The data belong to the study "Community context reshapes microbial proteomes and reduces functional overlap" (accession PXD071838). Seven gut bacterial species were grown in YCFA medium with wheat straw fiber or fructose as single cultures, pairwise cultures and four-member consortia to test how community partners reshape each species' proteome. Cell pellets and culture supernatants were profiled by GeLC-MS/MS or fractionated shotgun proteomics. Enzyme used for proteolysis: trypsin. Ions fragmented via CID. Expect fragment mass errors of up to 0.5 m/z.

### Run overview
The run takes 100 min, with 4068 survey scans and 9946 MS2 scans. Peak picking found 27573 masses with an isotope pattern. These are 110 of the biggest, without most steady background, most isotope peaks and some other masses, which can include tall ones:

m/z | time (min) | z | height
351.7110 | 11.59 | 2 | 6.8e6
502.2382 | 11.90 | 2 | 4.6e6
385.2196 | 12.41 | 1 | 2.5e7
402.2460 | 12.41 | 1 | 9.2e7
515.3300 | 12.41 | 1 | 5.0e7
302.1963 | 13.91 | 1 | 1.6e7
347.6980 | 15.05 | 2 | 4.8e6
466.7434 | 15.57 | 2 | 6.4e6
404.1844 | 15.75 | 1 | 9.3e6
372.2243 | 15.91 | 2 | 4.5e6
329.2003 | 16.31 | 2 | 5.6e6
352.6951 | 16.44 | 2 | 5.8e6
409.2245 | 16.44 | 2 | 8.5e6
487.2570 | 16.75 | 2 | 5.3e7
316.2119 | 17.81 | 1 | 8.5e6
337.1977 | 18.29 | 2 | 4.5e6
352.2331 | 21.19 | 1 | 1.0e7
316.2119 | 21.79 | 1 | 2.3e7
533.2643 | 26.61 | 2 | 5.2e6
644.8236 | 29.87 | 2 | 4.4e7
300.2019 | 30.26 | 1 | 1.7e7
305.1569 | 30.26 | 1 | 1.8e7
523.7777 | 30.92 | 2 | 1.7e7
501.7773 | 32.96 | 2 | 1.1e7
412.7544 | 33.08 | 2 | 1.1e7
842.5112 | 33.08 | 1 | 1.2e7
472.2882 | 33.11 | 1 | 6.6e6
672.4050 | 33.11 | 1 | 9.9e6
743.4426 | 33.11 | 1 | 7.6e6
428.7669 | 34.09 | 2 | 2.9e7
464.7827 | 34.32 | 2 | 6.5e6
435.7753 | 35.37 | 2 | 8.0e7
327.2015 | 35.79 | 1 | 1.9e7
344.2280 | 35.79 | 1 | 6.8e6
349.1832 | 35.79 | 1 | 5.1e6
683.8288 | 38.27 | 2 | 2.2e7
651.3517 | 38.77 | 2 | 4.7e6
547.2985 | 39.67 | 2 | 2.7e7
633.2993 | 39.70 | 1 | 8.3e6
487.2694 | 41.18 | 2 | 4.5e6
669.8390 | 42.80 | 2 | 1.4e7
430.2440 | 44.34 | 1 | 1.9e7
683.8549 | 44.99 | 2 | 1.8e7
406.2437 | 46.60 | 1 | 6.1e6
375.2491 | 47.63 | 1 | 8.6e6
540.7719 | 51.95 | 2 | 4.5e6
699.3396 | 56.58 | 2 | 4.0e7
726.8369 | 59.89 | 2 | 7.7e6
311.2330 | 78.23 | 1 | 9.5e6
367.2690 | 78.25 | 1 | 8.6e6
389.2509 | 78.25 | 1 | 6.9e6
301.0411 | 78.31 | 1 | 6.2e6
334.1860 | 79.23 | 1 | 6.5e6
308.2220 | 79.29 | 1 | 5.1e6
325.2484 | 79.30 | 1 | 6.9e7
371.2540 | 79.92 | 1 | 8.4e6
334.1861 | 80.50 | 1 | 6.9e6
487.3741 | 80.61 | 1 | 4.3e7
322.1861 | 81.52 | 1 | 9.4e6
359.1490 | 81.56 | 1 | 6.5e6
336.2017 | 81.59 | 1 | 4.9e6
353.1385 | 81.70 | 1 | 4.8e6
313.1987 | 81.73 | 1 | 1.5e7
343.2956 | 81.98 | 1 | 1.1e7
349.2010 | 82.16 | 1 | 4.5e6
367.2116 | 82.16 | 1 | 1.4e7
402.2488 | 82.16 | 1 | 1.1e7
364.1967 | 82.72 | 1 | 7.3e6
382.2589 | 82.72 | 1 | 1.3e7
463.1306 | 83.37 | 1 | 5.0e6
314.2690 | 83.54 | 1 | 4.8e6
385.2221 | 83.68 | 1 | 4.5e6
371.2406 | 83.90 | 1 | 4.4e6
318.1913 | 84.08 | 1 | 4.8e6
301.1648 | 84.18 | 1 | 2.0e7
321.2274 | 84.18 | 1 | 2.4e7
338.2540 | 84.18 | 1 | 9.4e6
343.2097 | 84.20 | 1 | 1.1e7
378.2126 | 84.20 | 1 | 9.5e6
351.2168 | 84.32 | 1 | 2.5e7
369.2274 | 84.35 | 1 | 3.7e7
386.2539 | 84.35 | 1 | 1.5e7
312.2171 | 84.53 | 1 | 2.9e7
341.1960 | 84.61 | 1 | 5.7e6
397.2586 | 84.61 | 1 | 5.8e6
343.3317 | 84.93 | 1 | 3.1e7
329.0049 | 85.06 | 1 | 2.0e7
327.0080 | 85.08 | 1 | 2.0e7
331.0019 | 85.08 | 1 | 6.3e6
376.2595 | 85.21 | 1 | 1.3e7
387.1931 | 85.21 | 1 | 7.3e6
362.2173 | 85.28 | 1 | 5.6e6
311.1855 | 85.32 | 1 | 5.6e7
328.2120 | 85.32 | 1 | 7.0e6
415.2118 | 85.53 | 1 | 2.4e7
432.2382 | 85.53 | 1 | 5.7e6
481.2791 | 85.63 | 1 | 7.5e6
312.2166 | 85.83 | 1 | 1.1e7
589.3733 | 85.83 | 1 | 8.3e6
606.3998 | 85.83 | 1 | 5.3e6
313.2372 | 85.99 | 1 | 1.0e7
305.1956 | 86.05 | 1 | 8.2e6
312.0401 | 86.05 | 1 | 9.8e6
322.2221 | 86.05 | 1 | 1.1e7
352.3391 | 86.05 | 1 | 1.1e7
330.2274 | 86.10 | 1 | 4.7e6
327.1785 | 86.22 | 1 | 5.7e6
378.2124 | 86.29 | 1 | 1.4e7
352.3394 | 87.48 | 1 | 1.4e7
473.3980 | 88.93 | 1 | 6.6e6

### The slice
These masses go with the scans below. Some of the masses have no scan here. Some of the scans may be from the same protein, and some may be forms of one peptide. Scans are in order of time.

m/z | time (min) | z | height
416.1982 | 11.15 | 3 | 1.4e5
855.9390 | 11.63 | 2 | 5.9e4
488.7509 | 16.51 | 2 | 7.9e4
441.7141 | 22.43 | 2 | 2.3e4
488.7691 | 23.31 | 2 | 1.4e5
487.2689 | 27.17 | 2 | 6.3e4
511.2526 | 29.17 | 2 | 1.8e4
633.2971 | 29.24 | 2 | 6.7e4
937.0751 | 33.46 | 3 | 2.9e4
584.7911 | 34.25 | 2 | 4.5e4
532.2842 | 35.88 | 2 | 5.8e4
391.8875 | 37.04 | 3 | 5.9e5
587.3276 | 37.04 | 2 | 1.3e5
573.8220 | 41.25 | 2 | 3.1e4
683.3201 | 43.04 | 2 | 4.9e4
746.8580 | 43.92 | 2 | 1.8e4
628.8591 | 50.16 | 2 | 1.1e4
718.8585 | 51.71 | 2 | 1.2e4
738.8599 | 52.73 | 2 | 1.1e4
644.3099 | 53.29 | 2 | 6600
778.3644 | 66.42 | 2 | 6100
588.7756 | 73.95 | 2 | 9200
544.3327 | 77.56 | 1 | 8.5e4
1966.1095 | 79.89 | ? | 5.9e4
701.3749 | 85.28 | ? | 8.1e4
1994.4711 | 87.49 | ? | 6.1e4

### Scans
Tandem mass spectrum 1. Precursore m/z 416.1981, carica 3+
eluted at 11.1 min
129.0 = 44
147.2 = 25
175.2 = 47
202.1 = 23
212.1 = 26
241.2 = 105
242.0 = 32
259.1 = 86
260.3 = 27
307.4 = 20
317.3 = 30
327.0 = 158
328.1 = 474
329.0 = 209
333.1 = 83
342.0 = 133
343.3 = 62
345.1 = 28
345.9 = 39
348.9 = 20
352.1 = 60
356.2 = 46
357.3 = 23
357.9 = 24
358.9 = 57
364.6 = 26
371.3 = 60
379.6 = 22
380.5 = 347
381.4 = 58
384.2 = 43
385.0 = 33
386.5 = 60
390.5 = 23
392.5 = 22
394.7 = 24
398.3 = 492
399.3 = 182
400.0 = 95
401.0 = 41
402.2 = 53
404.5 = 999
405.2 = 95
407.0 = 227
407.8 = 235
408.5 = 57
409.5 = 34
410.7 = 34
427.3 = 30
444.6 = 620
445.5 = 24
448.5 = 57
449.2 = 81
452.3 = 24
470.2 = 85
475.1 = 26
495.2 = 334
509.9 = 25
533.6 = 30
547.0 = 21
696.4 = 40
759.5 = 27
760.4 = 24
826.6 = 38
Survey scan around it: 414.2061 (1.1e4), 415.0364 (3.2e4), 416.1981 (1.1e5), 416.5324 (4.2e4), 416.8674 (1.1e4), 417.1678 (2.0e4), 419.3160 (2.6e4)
Matched peaks: {"147.2": "y1", "241.2": "b2-18", "259.1": "b2", "333.1": "y3", "342.0": "b3-18", "380.5": "y7^2", "404.5": "y4", "444.6": "y8^2", "470.2": "b4-18", "495.2": "y9^2", "759.5": "y7"}
Best match: EETKPEEAGEK, probability 90%
Source protein: Phosphoglycerate kinase (pgk, A0A1M6EF15, Butyrivibrio fibrisolvens)

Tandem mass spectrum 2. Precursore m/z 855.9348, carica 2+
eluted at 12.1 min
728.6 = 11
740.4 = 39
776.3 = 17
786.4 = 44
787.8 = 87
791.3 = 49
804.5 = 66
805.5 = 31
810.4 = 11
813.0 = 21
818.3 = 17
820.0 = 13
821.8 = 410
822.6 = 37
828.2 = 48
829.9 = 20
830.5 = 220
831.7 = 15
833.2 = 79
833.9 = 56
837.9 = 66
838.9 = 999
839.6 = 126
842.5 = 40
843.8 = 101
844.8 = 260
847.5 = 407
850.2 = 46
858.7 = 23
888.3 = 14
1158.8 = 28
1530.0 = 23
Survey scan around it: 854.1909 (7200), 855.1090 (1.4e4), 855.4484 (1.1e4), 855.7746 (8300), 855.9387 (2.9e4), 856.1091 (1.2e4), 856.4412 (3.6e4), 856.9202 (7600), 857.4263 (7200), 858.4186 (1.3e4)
Matched peaks: -
Best match: no reliable match

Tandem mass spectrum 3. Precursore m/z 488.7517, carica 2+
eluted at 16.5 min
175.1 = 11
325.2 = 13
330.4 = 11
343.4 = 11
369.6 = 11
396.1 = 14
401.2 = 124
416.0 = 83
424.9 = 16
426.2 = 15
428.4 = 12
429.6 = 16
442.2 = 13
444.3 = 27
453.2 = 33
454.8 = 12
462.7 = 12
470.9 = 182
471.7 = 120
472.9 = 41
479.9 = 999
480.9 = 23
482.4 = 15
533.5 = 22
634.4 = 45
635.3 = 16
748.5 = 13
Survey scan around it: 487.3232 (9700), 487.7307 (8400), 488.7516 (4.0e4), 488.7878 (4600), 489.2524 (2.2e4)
Matched peaks: {"416.0": "y8-18^2", "444.3": "b5", "453.2": "y9^2", "479.9": "parent-18^2", "533.5": "y5", "634.4": "y6", "635.3": "y6 M+1"}
Best match: AGTLTEEGAK, probability 90%
Source protein: Sugar (Pentulose or hexulose) kinase (SAMN02745229_00879, A0A1M5V5E9, Butyrivibrio fibrisolvens)

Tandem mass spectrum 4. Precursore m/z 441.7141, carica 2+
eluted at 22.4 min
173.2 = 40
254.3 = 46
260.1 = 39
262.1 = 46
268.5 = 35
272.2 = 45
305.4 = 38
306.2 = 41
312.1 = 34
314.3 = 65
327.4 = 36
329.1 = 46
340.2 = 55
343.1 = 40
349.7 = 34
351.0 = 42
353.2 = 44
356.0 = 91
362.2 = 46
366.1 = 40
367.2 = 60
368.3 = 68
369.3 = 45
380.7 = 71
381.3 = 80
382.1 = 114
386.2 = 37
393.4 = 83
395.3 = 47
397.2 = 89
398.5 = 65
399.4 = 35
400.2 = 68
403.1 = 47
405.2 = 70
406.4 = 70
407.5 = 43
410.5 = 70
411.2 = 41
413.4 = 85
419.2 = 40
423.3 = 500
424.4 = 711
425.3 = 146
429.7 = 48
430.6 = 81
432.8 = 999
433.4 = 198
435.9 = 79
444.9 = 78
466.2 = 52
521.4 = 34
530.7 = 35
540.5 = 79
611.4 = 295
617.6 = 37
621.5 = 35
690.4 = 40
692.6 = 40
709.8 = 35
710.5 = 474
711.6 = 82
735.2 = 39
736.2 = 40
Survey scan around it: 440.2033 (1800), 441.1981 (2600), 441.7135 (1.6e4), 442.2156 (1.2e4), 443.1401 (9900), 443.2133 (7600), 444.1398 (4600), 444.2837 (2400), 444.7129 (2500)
Matched peaks: {"173.2": "b2", "254.3": "b3-18", "272.2": "b3", "356.0": "y6^2", "432.8": "parent-18^2", "611.4": "y5", "621.5": "b6", "692.6": "y6-18", "710.5": "y6", "711.6": "y6 M+1"}
Best match: ATVADYDK, probability 99%
Source protein: Ig-like domain (Group 2) (SAMN02745229_02748, A0A1M5ZVN4, Butyrivibrio fibrisolvens)

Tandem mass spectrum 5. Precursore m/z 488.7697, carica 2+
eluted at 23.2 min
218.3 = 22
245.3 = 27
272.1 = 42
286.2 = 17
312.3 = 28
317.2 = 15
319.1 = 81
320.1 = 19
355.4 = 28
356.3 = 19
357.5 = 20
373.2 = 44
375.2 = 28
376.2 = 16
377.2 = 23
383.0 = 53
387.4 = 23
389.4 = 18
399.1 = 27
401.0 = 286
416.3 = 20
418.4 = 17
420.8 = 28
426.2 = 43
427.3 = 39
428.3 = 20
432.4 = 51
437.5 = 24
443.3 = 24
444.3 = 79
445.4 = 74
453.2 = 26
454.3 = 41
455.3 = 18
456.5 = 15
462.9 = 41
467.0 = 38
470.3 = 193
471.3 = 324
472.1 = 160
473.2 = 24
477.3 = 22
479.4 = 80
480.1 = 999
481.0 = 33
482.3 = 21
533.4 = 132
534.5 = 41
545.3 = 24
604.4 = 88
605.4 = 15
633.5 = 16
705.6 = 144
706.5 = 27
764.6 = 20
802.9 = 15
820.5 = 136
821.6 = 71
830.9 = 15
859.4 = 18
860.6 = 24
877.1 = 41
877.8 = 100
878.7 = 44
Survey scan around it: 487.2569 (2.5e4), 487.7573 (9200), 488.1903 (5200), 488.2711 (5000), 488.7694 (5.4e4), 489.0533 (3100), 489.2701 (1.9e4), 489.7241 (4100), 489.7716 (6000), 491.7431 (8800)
Matched peaks: {"218.3": "y2", "272.1": "b3", "319.1": "y3", "373.2": "b4", "426.2": "b5-18", "432.4": "y4", "444.3": "b5", "480.1": "parent-18^2", "533.4": "y5", "534.5": "y5 M+1", "545.3": "b6", "604.4": "y6", "605.4": "y6 M+1", "705.6": "y7", "706.5": "y7 M+1", "820.5": "y8", "821.6": "y8 M+1"}
Best match: VGDTATLTAK, probability 99%
Source protein: Ig-like domain (Group 2) (SAMN02745229_02748, A0A1M5ZVN4, Butyrivibrio fibrisolvens)

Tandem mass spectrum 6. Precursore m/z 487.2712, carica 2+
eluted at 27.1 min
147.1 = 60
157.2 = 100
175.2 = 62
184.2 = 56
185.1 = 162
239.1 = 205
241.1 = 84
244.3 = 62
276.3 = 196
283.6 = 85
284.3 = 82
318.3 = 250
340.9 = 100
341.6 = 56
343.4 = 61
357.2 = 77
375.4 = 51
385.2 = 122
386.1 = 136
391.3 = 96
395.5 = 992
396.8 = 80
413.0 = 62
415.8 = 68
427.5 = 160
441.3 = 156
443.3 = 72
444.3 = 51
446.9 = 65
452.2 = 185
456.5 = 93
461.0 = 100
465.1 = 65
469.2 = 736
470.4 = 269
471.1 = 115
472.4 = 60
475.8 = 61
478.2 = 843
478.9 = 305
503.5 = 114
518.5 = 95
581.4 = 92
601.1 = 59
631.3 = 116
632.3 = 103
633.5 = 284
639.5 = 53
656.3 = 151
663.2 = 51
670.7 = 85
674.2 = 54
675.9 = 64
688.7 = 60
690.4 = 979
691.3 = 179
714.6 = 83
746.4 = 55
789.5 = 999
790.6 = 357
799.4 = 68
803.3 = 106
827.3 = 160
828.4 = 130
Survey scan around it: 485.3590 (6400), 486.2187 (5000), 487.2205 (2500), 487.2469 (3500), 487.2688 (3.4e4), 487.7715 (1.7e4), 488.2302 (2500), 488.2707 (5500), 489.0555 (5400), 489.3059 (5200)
Matched peaks: {"147.1": "y1", "157.2": "a2", "185.1": "b2", "244.3": "y2-17", "318.3": "y3", "395.5": "y8^2", "456.5": "b5", "478.2": "parent-18^2", "518.5": "y5", "633.5": "y6", "656.3": "b7", "690.4": "y7", "691.3": "y7 M+1", "789.5": "y8", "790.6": "y8 M+1", "799.4": "a9", "827.3": "b9"}
Best match: ALVGDTVGNK, probability 99%
Source protein: Uncharacterized protein (SAMN02745229_02558, A0A1M5ZQ71, Butyrivibrio fibrisolvens)

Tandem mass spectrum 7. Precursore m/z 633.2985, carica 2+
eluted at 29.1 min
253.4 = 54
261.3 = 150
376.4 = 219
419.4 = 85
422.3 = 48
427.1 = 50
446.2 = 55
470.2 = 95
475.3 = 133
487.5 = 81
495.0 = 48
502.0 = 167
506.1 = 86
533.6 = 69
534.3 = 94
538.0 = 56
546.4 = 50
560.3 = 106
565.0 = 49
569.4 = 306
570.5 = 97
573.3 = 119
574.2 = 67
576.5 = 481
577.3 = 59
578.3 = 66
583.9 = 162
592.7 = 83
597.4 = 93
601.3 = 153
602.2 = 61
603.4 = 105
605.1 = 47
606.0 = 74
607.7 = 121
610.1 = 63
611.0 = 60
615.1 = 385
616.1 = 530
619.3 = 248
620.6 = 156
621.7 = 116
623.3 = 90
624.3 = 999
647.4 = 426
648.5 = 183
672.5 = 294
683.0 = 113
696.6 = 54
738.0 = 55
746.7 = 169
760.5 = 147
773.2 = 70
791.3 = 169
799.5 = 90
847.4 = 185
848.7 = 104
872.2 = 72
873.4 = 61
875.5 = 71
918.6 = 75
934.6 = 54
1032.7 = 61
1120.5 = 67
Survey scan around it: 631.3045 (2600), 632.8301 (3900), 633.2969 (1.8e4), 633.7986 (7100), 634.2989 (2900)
Matched peaks: {"261.3": "y3", "376.4": "y4", "419.4": "b4", "475.3": "y5", "506.1": "b5", "546.4": "y11^2", "576.5": "y6", "577.3": "y6 M+1", "601.3": "b6-18", "602.2": "b6-18 M+1", "619.3": "b6", "624.3": "parent-18^2", "647.4": "y7", "648.5": "y7 M+1", "760.5": "y8", "791.3": "b8", "847.4": "y9"}
Best match: SSDESIATVDGGK, probability 99%
Source protein: Ig-like domain (Group 2) (SAMN02745229_02748, A0A1M5ZVN4, Butyrivibrio fibrisolvens)

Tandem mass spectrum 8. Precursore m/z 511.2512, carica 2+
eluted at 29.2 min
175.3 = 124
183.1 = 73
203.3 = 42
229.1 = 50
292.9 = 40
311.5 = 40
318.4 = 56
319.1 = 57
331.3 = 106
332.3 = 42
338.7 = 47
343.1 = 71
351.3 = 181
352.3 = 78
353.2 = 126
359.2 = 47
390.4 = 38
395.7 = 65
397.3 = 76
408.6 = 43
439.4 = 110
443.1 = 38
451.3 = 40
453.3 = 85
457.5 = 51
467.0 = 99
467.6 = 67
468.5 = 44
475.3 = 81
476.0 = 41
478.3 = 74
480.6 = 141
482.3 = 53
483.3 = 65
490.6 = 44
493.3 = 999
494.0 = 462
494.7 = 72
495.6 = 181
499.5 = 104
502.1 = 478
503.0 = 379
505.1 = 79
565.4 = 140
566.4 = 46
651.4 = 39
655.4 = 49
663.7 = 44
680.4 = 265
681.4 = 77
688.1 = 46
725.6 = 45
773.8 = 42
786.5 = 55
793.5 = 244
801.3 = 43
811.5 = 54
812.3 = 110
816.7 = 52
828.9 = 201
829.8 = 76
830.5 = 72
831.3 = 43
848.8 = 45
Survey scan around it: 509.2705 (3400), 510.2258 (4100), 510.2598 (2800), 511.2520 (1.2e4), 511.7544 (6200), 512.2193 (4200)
Matched peaks: {"175.3": "y1", "229.1": "b2", "331.3": "y3", "397.3": "y7^2", "478.3": "y4", "502.1": "parent-18^2", "565.4": "y5", "566.4": "y5 M+1", "680.4": "y6", "681.4": "y6 M+1", "793.5": "y7"}
Best match: EVLDSM(+15.99)GVR, probability 75%; or another sequence or form, probability 25%
Source protein: DNA polymerase I (polA, A0A1M5SWL2, Butyrivibrio fibrisolvens), if the peptide is right

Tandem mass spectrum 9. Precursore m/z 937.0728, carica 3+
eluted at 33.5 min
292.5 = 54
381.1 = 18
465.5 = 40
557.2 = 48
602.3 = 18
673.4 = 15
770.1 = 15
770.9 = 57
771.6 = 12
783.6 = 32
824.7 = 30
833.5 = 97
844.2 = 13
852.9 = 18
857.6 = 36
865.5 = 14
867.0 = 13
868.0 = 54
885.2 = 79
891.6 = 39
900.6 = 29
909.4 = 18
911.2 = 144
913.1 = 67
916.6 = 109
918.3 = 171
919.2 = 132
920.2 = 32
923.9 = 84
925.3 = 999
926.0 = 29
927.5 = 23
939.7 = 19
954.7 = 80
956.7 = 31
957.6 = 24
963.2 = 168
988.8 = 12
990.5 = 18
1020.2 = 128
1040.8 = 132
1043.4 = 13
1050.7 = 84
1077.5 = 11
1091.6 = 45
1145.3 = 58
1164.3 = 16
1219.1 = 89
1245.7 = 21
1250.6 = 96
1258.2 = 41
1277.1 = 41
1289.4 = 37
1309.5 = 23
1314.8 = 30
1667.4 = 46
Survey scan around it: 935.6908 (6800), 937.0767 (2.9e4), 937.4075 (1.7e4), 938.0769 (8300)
Matched peaks: {"557.2": "b6", "833.5": "b18^2", "868.0": "b19-18^2", "885.2": "y7", "918.3": "b20-18^2", "927.5": "b20^2", "963.2": "b21^2", "990.5": "b11", "1020.2": "b22^2", "1077.5": "b12", "1219.1": "y24^2", "1245.7": "y11", "1250.6": "b26^2"}
Best match: SGNNPSSSGTTSTGNNTTSTADPYAEYK, probability 90%
Source protein: Uncharacterized protein (SAMN02745229_02558, A0A1M5ZQ71, Butyrivibrio fibrisolvens)

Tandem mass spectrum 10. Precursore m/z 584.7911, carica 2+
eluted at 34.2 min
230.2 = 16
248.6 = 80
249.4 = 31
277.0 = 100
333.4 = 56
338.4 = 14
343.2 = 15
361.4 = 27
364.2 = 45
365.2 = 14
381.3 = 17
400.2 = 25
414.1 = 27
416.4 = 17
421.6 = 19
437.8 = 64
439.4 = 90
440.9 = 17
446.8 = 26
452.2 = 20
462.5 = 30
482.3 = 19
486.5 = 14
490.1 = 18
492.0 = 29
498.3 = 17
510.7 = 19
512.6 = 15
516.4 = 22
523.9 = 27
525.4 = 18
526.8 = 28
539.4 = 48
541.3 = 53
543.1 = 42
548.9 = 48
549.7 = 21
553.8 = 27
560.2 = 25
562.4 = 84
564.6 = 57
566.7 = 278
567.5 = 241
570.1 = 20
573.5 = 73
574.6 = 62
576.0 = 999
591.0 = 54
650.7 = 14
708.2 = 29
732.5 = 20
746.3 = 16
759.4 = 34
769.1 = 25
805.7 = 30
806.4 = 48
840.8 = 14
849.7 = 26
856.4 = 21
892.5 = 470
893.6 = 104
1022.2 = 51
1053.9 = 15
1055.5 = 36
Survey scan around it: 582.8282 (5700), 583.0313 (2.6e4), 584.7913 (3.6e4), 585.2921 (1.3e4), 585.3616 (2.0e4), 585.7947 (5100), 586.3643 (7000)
Matched peaks: {"277.0": "b2", "364.2": "b3", "365.2": "b3 M+1", "446.8": "y8^2", "560.2": "b5-18", "576.0": "parent-18^2", "892.5": "y8", "893.6": "y8 M+1", "1055.5": "y9"}
Best match: LYSTIEEADK, probability 99%
Source protein: Isoleucine--tRNA ligase (ileS, A0A1M6B3W7, Butyrivibrio fibrisolvens)

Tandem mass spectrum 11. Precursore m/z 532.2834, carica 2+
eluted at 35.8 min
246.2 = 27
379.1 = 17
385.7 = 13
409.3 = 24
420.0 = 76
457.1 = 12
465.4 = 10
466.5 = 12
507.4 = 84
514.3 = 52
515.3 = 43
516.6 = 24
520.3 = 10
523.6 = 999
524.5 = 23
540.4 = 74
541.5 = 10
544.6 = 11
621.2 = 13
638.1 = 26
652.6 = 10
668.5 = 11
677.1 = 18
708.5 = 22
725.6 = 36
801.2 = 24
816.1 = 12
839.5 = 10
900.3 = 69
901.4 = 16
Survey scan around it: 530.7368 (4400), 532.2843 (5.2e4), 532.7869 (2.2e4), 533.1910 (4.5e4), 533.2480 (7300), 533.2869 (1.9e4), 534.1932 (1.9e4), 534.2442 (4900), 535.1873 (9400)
Matched peaks: {"246.2": "y2", "409.3": "y3", "420.0": "y7^2", "507.4": "b5-17", "523.6": "parent-18^2", "540.4": "y4", "541.5": "y4 M+1", "708.5": "y6-17", "725.6": "y6"}
Best match: QPLGQMYVK, probability 99%
Source protein: Isoleucine--tRNA ligase (ileS, A0A1M6B3W7, Butyrivibrio fibrisolvens)

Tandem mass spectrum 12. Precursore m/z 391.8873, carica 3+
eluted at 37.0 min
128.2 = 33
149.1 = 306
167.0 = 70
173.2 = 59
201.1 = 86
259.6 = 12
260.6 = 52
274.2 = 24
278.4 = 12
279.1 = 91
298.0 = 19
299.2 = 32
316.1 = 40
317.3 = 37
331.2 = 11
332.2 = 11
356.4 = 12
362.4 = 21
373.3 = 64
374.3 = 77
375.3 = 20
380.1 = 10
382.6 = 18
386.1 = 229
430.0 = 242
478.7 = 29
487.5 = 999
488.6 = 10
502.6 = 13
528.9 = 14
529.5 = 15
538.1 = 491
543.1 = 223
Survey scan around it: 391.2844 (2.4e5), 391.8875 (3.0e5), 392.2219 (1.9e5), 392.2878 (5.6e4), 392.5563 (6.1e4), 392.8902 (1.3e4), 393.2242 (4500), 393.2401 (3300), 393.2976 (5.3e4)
Matched peaks: {"173.2": "a2", "201.1": "b2", "274.2": "y2", "279.1": "b5^2", "316.1": "b3", "373.3": "y6^2", "386.1": "parent-18^3", "430.0": "y7^2", "487.5": "y8^2", "538.1": "y9^2"}
Best match: VTDIKDDLVR, probability 99%
Source protein: Isoleucine--tRNA ligase (ileS, A0A1M6B3W7, Butyrivibrio fibrisolvens)

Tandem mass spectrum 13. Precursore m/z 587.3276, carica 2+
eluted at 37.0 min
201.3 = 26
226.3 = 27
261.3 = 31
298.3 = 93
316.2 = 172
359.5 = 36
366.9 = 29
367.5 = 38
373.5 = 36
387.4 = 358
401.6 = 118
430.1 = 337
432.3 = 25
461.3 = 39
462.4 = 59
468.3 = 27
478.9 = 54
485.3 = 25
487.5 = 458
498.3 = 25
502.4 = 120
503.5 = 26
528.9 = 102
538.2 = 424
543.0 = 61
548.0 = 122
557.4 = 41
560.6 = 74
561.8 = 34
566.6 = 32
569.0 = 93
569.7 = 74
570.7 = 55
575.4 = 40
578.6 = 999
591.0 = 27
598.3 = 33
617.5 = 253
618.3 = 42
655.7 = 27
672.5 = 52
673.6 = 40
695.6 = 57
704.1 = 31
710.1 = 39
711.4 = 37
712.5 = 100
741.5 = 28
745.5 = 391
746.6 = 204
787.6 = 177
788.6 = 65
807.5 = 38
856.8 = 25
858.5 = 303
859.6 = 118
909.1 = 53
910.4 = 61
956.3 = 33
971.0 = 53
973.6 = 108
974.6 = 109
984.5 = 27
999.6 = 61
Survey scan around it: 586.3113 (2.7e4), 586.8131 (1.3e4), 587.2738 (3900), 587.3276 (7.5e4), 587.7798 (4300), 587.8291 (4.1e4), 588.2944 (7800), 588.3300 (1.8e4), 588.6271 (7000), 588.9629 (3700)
Same neutral mass as scan 12, at another charge and at about the same time. Shared peaks include scan 12's b2, b3, y7^2, y8^2 and y9^2.
Matched peaks: {"201.3": "b2", "298.3": "b3-18", "316.2": "b3", "387.4": "y3", "430.1": "y7^2", "487.5": "y8^2", "502.4": "y4", "503.5": "y4 M+1", "528.9": "y9-18^2", "538.2": "y9^2", "557.4": "b5", "578.6": "parent-18^2", "617.5": "y5", "618.3": "y5 M+1", "672.5": "b6", "745.5": "y6", "746.6": "y6 M+1", "787.6": "b7", "788.6": "b7 M+1", "858.5": "y7", "859.6": "y7 M+1", "973.6": "y8", "999.6": "b9"}
Best match: VTDIKDDLVR, probability 99%
Source protein: Isoleucine--tRNA ligase (ileS, A0A1M6B3W7, Butyrivibrio fibrisolvens)

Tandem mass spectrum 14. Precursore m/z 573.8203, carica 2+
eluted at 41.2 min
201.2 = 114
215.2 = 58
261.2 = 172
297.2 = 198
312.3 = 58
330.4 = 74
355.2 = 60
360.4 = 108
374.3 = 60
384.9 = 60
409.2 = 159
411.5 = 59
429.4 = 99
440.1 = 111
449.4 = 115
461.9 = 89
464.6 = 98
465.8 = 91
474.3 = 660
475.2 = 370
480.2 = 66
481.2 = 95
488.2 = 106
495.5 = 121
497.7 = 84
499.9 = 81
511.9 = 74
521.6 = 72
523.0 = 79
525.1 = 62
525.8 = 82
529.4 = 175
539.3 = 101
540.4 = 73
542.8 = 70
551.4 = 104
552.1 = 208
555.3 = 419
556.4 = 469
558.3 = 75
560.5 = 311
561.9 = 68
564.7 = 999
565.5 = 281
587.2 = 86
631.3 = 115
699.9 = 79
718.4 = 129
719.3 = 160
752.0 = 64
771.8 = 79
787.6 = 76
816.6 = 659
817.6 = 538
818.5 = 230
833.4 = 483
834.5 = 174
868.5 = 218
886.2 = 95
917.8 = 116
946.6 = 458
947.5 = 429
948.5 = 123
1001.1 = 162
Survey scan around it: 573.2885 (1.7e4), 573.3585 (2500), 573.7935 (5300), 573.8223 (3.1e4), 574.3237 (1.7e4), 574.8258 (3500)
Matched peaks: {"201.2": "b2", "261.2": "y2", "429.4": "b4", "560.5": "y5", "564.7": "parent-18^2", "631.3": "y6", "718.4": "y7", "787.6": "b8", "833.4": "y8", "834.5": "y8 M+1", "868.5": "b9-18", "946.6": "y9"}
Best match: VTIDSASLVNK, probability 99%
Source protein: 1-deoxy-D-xylulose 5-phosphate reductoisomerase (dxr, A0A1M6CBT1, Butyrivibrio fibrisolvens)

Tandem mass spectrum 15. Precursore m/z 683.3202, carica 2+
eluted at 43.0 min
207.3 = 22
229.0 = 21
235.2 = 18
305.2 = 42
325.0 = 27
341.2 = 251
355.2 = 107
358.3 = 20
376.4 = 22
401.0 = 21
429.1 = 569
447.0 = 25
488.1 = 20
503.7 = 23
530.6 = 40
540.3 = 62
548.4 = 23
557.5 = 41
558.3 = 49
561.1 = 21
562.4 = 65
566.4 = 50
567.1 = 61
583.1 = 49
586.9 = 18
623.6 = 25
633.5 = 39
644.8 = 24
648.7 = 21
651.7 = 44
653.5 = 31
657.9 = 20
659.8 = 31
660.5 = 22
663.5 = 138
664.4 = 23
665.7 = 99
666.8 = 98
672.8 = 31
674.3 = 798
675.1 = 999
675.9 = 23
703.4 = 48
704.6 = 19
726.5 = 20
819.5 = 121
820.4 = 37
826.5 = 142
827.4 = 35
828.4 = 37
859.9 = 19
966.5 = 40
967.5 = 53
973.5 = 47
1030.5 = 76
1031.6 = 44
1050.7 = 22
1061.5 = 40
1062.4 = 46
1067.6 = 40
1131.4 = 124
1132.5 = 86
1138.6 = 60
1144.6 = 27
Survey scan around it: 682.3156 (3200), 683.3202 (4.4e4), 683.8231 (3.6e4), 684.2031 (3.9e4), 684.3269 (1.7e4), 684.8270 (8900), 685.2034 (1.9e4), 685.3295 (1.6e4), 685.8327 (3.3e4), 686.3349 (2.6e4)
Matched peaks: {"207.3": "a2", "235.2": "b2", "305.2": "y3", "358.3": "y4-18", "376.4": "y4", "540.3": "b5", "562.4": "y6", "566.4": "y11^2", "663.5": "y7", "664.4": "y7 M+1", "674.3": "parent-18^2", "703.4": "b6", "826.5": "y8", "827.4": "y8 M+1", "973.5": "y9", "1030.5": "y10", "1031.6": "y10 M+1", "1061.5": "b10", "1131.4": "y11", "1132.5": "y11 M+1", "1144.6": "b11-18"}
Best match: AYTGFYTDAATGK, probability 99%
Source protein: Lyzozyme M1 (1,4-beta-N-acetylmuramidase), GH25 family (SAMN02745229_03251, A0A1M6BYF4, Butyrivibrio fibrisolvens)

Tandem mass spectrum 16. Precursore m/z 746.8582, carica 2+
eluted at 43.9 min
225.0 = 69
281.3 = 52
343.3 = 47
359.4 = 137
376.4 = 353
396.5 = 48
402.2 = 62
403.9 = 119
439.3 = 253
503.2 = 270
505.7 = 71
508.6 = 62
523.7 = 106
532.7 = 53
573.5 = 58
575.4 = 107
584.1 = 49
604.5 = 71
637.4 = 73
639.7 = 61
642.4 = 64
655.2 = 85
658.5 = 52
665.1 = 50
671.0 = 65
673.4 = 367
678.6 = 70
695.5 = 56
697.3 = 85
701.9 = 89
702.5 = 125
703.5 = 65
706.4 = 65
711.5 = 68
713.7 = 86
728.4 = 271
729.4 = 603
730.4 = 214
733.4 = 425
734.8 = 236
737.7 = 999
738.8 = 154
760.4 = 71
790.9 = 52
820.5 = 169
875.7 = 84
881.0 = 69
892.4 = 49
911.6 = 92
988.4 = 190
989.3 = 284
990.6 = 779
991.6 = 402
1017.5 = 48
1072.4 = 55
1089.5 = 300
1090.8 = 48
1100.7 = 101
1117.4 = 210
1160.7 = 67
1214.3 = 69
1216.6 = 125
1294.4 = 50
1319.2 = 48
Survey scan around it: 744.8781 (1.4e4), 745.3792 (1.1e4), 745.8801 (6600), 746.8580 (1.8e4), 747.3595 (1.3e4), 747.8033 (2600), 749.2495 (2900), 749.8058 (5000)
Matched peaks: {"376.4": "y3", "403.9": "b5", "503.2": "b6", "655.2": "b8-18", "673.4": "b8", "733.4": "y6", "737.7": "parent-18^2", "760.4": "b9", "820.5": "y7", "988.4": "b11", "990.6": "y9", "991.6": "y9 M+1", "1089.5": "y10", "1117.4": "b12", "1160.7": "y11"}
Best match: GGM(+15.99)AAVGLSDIENSR, probability 99%
Source protein: Lyzozyme M1 (1,4-beta-N-acetylmuramidase), GH25 family (SAMN02745229_03251, A0A1M6BYF4, Butyrivibrio fibrisolvens)

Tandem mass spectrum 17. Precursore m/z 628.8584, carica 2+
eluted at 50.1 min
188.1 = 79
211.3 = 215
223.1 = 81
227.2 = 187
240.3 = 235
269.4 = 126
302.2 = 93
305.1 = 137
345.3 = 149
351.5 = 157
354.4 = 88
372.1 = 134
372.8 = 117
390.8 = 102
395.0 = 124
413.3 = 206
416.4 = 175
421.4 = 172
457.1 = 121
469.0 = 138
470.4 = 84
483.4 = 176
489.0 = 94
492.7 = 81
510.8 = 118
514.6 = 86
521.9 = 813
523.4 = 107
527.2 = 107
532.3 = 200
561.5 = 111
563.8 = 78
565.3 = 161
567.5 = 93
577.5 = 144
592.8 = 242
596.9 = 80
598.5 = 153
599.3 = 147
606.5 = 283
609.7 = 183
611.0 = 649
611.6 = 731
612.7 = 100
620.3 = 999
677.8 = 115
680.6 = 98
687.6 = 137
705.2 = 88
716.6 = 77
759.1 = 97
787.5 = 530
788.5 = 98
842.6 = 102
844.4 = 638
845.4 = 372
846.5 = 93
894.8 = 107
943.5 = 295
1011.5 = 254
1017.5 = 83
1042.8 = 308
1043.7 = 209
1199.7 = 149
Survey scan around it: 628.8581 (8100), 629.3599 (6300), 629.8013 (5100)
Matched peaks: {"413.3": "b4", "470.4": "b5", "521.9": "y10^2", "620.3": "parent-18^2", "787.5": "y7", "788.5": "y7 M+1", "844.4": "y8", "845.4": "y8 M+1", "943.5": "y9", "1011.5": "b10", "1042.8": "y10", "1043.7": "y10 M+1"}
Best match: TIVVGPISDEVK, probability 99%
Source protein: Xaa-Pro aminopeptidase (SAMN02745229_03737, A0A1M6EIM7, Butyrivibrio fibrisolvens)

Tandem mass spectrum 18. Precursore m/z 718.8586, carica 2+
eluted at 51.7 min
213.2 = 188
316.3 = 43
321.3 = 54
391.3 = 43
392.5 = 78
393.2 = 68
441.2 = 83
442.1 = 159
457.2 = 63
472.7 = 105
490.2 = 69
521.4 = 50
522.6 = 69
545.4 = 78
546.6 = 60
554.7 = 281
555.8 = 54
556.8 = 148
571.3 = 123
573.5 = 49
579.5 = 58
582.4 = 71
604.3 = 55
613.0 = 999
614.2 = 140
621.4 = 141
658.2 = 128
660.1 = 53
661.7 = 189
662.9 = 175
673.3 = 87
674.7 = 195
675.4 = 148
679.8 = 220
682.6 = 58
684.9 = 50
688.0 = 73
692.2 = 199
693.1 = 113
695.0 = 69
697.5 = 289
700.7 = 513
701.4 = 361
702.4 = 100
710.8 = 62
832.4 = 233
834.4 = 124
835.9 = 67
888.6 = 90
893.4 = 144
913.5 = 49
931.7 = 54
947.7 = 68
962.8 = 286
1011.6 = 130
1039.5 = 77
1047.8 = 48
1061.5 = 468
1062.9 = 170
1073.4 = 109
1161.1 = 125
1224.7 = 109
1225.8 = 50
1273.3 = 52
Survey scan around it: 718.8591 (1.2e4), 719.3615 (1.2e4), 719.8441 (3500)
Matched peaks: {"213.2": "b2", "391.3": "y3", "490.2": "b4", "613.0": "y10^2", "621.4": "y5", "701.4": "b6-18 or y6-17", "832.4": "y7", "947.7": "y8", "1061.5": "y9", "1224.7": "y10", "1225.8": "y10 M+1"}
Best match: LVYNDNPTELMK, probability 99%
Source protein: Xaa-Pro aminopeptidase (SAMN02745229_03737, A0A1M6EIM7, Butyrivibrio fibrisolvens)

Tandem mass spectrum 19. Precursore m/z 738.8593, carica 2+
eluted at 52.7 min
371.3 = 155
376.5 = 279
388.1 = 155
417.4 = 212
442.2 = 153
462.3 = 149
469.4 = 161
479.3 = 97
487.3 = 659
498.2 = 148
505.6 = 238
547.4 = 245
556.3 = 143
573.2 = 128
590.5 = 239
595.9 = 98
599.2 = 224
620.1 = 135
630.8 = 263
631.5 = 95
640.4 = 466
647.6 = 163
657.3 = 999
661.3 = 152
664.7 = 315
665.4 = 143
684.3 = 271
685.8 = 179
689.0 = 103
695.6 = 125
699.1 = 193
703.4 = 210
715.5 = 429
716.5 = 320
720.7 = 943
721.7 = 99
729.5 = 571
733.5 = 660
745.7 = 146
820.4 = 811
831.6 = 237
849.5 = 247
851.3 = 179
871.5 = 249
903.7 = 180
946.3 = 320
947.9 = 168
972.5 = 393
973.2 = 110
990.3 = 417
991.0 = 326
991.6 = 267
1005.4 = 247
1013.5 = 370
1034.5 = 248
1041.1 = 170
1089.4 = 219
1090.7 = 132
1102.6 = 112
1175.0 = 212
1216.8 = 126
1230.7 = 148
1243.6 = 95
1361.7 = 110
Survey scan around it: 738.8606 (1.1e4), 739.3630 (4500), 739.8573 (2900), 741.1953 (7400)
Relative to scan 16, the neutral mass is about 16.00 Da lighter. The peaks in common include scan 16's y6, y7 and y9. Shifted by that mass: that scan's b5 to 388.1, b6 to 487.3, b8 to 657.3, b11 to 972.5.
Matched peaks: {"388.1": "b5", "469.4": "b6-18", "487.3": "b6", "657.3": "b8", "729.5": "parent-18^2", "733.5": "y6", "820.4": "y7", "972.5": "b11", "990.3": "y9"}
Best match: GGMAAVGLSDIENSR, probability 90%
Source protein: Lyzozyme M1 (1,4-beta-N-acetylmuramidase), GH25 family (SAMN02745229_03251, A0A1M6BYF4, Butyrivibrio fibrisolvens)

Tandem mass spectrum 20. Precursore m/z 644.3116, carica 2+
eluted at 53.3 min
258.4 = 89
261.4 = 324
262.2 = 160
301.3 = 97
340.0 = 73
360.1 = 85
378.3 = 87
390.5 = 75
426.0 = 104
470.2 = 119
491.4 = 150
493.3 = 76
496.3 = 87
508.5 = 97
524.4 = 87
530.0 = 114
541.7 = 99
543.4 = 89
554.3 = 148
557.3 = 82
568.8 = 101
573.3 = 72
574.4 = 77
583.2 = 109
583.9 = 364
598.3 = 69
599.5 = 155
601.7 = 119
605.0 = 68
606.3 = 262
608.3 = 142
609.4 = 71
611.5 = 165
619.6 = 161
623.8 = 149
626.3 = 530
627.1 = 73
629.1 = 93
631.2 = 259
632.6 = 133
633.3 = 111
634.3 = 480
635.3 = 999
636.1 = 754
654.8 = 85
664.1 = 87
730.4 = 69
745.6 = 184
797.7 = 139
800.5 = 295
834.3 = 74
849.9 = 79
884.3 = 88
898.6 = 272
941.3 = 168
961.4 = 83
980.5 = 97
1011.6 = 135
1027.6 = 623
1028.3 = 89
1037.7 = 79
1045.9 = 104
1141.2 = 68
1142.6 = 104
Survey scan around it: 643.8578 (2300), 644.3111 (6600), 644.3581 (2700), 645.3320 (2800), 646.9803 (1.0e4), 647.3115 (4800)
Matched peaks: {"261.4": "b2", "491.4": "b4", "634.3": "y6", "635.3": "parent-18^2", "797.7": "y7", "898.6": "y8", "1027.6": "y9", "1037.7": "b9-17"}
Best match: LFETYGDDLSK, probability 95%
Source protein: Uncharacterized protein (SAMN02745229_02558, A0A1M5ZQ71, Butyrivibrio fibrisolvens)

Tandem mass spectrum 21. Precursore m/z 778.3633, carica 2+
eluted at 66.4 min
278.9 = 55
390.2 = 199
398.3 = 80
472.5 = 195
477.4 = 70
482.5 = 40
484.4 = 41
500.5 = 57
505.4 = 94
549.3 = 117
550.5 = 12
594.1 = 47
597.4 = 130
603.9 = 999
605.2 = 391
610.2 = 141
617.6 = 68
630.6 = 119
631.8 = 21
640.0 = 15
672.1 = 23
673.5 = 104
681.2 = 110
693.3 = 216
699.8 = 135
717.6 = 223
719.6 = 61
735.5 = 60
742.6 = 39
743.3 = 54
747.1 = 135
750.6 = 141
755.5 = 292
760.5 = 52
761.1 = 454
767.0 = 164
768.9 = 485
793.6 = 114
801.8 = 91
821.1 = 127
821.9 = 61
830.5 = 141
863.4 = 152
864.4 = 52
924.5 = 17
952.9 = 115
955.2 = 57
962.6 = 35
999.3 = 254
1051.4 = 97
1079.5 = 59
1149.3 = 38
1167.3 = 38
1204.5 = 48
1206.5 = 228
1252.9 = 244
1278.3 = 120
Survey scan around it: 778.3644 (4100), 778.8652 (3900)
Matched peaks: {"278.9": "b2", "390.2": "y4", "505.4": "y5", "594.1": "b5", "603.9": "y11^2", "693.3": "b6", "735.5": "y7", "768.9": "parent-18^2", "821.1": "b7", "863.4": "y8", "864.4": "y8 M+1", "962.6": "y9", "1051.4": "b9", "1206.5": "y11"}
Best match: YDAPFVQMVDASGR, probability 99%
Source protein: Isoleucine--tRNA ligase (ileS, A0A1M6B3W7, Butyrivibrio fibrisolvens)

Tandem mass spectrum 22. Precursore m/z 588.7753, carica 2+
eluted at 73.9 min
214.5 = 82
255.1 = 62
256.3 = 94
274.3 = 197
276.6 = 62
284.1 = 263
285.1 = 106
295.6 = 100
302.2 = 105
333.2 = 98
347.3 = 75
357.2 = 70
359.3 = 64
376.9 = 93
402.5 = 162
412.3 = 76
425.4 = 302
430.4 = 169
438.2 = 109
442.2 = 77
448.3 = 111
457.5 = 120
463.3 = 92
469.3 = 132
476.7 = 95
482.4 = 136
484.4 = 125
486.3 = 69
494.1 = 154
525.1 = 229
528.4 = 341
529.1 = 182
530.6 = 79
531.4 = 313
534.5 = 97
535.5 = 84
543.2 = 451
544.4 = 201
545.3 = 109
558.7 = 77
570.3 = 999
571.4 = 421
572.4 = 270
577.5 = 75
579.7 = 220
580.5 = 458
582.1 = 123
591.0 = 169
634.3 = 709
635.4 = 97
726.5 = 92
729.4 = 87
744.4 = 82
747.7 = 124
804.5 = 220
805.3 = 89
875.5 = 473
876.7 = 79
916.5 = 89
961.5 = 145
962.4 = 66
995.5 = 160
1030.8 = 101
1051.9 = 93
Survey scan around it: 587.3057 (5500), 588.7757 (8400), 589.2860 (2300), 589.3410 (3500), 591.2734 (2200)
Matched peaks: {"284.1": "b2-18", "302.2": "b2", "347.3": "y3", "412.3": "b4-18", "438.2": "y8^2", "448.3": "y4", "531.4": "y9^2", "543.2": "b5", "544.4": "b5 M+1", "579.7": "parent-18^2", "634.3": "y5", "635.4": "y5 M+1", "729.4": "b6", "804.5": "y7", "805.3": "y7 M+1", "875.5": "y8"}
Best match: DWAGLWTDGR, probability 99%
Source protein: Xaa-Pro aminopeptidase (SAMN02745229_03737, A0A1M6EIM7, Butyrivibrio fibrisolvens)

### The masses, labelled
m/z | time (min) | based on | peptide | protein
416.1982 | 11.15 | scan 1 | EETKPEEAGEK | pgk
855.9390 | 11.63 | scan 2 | unassigned | -
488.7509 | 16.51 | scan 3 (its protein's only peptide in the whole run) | AGTLTEEGAK | Sugar (Pentulose or hexulose) kinase (A0A1M5V5E9) (rests on one peptide)
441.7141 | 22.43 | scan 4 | ATVADYDK | Ig-like domain (Group 2) (A0A1M5ZVN4)
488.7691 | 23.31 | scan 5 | VGDTATLTAK | Ig-like domain (Group 2) (A0A1M5ZVN4)
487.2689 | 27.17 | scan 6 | ALVGDTVGNK | Uncharacterized protein (A0A1M5ZQ71)
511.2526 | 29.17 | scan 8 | EVLDSM(+15.99)GVR (uncertain) | polA, if the peptide is right
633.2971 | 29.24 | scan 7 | SSDESIATVDGGK | Ig-like domain (Group 2) (A0A1M5ZVN4)
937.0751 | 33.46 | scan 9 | SGNNPSSSGTTSTGNNTTSTADPYAEYK | Uncharacterized protein (A0A1M5ZQ71)
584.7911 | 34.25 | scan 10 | LYSTIEEADK | ileS
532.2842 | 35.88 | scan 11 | QPLGQMYVK | ileS
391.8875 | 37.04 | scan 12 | VTDIKDDLVR | ileS
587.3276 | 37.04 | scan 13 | VTDIKDDLVR | ileS
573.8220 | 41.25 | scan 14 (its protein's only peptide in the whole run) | VTIDSASLVNK | dxr (rests on one peptide)
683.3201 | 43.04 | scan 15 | AYTGFYTDAATGK | Lyzozyme M1 (1,4-beta-N-acetylmuramidase), GH25 family (A0A1M6BYF4)
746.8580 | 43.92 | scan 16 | GGM(+15.99)AAVGLSDIENSR | Lyzozyme M1 (1,4-beta-N-acetylmuramidase), GH25 family (A0A1M6BYF4)
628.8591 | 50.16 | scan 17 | TIVVGPISDEVK | Xaa-Pro aminopeptidase (A0A1M6EIM7)
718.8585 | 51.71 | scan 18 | LVYNDNPTELMK | Xaa-Pro aminopeptidase (A0A1M6EIM7)
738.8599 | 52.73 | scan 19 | GGMAAVGLSDIENSR | Lyzozyme M1 (1,4-beta-N-acetylmuramidase), GH25 family (A0A1M6BYF4)
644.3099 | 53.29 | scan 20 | LFETYGDDLSK | Uncharacterized protein (A0A1M5ZQ71)
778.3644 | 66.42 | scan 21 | YDAPFVQMVDASGR | ileS
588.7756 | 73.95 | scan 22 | DWAGLWTDGR | Xaa-Pro aminopeptidase (A0A1M6EIM7)
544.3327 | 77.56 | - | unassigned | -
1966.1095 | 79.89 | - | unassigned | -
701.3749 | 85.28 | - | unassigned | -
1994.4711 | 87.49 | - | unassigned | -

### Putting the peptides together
- Scans 4, 5 and 7: 3 peptides of Ig-like domain (Group 2) (SAMN02745229_02748, A0A1M5ZVN4, Butyrivibrio fibrisolvens). These scans cover residues 678-687, 859-871 and 926-933 of its 1189 residues.
- Scans 6, 9 and 20: 3 peptides of Uncharacterized protein (SAMN02745229_02558, A0A1M5ZQ71, Butyrivibrio fibrisolvens). These scans cover residues 40-67, 80-90 and 648-657 of its 754 residues.
- Scans 10, 11, 12, 13 and 21: 4 peptides of Isoleucine--tRNA ligase (ileS, A0A1M6B3W7, Butyrivibrio fibrisolvens). These scans cover residues 351-364, 437-446, 715-724 and 855-863 of its 1073 residues.
- Scans 15, 16 and 19: 2 peptides of Lyzozyme M1 (1,4-beta-N-acetylmuramidase), GH25 family (SAMN02745229_03251, A0A1M6BYF4, Butyrivibrio fibrisolvens). These scans cover residues 289-303 and 393-405 of its 612 residues.
- Scans 17, 18 and 22: 3 peptides of Xaa-Pro aminopeptidase (SAMN02745229_03737, A0A1M6EIM7, Butyrivibrio fibrisolvens). These scans cover residues 76-85, 308-319 and 430-441 of its 618 residues.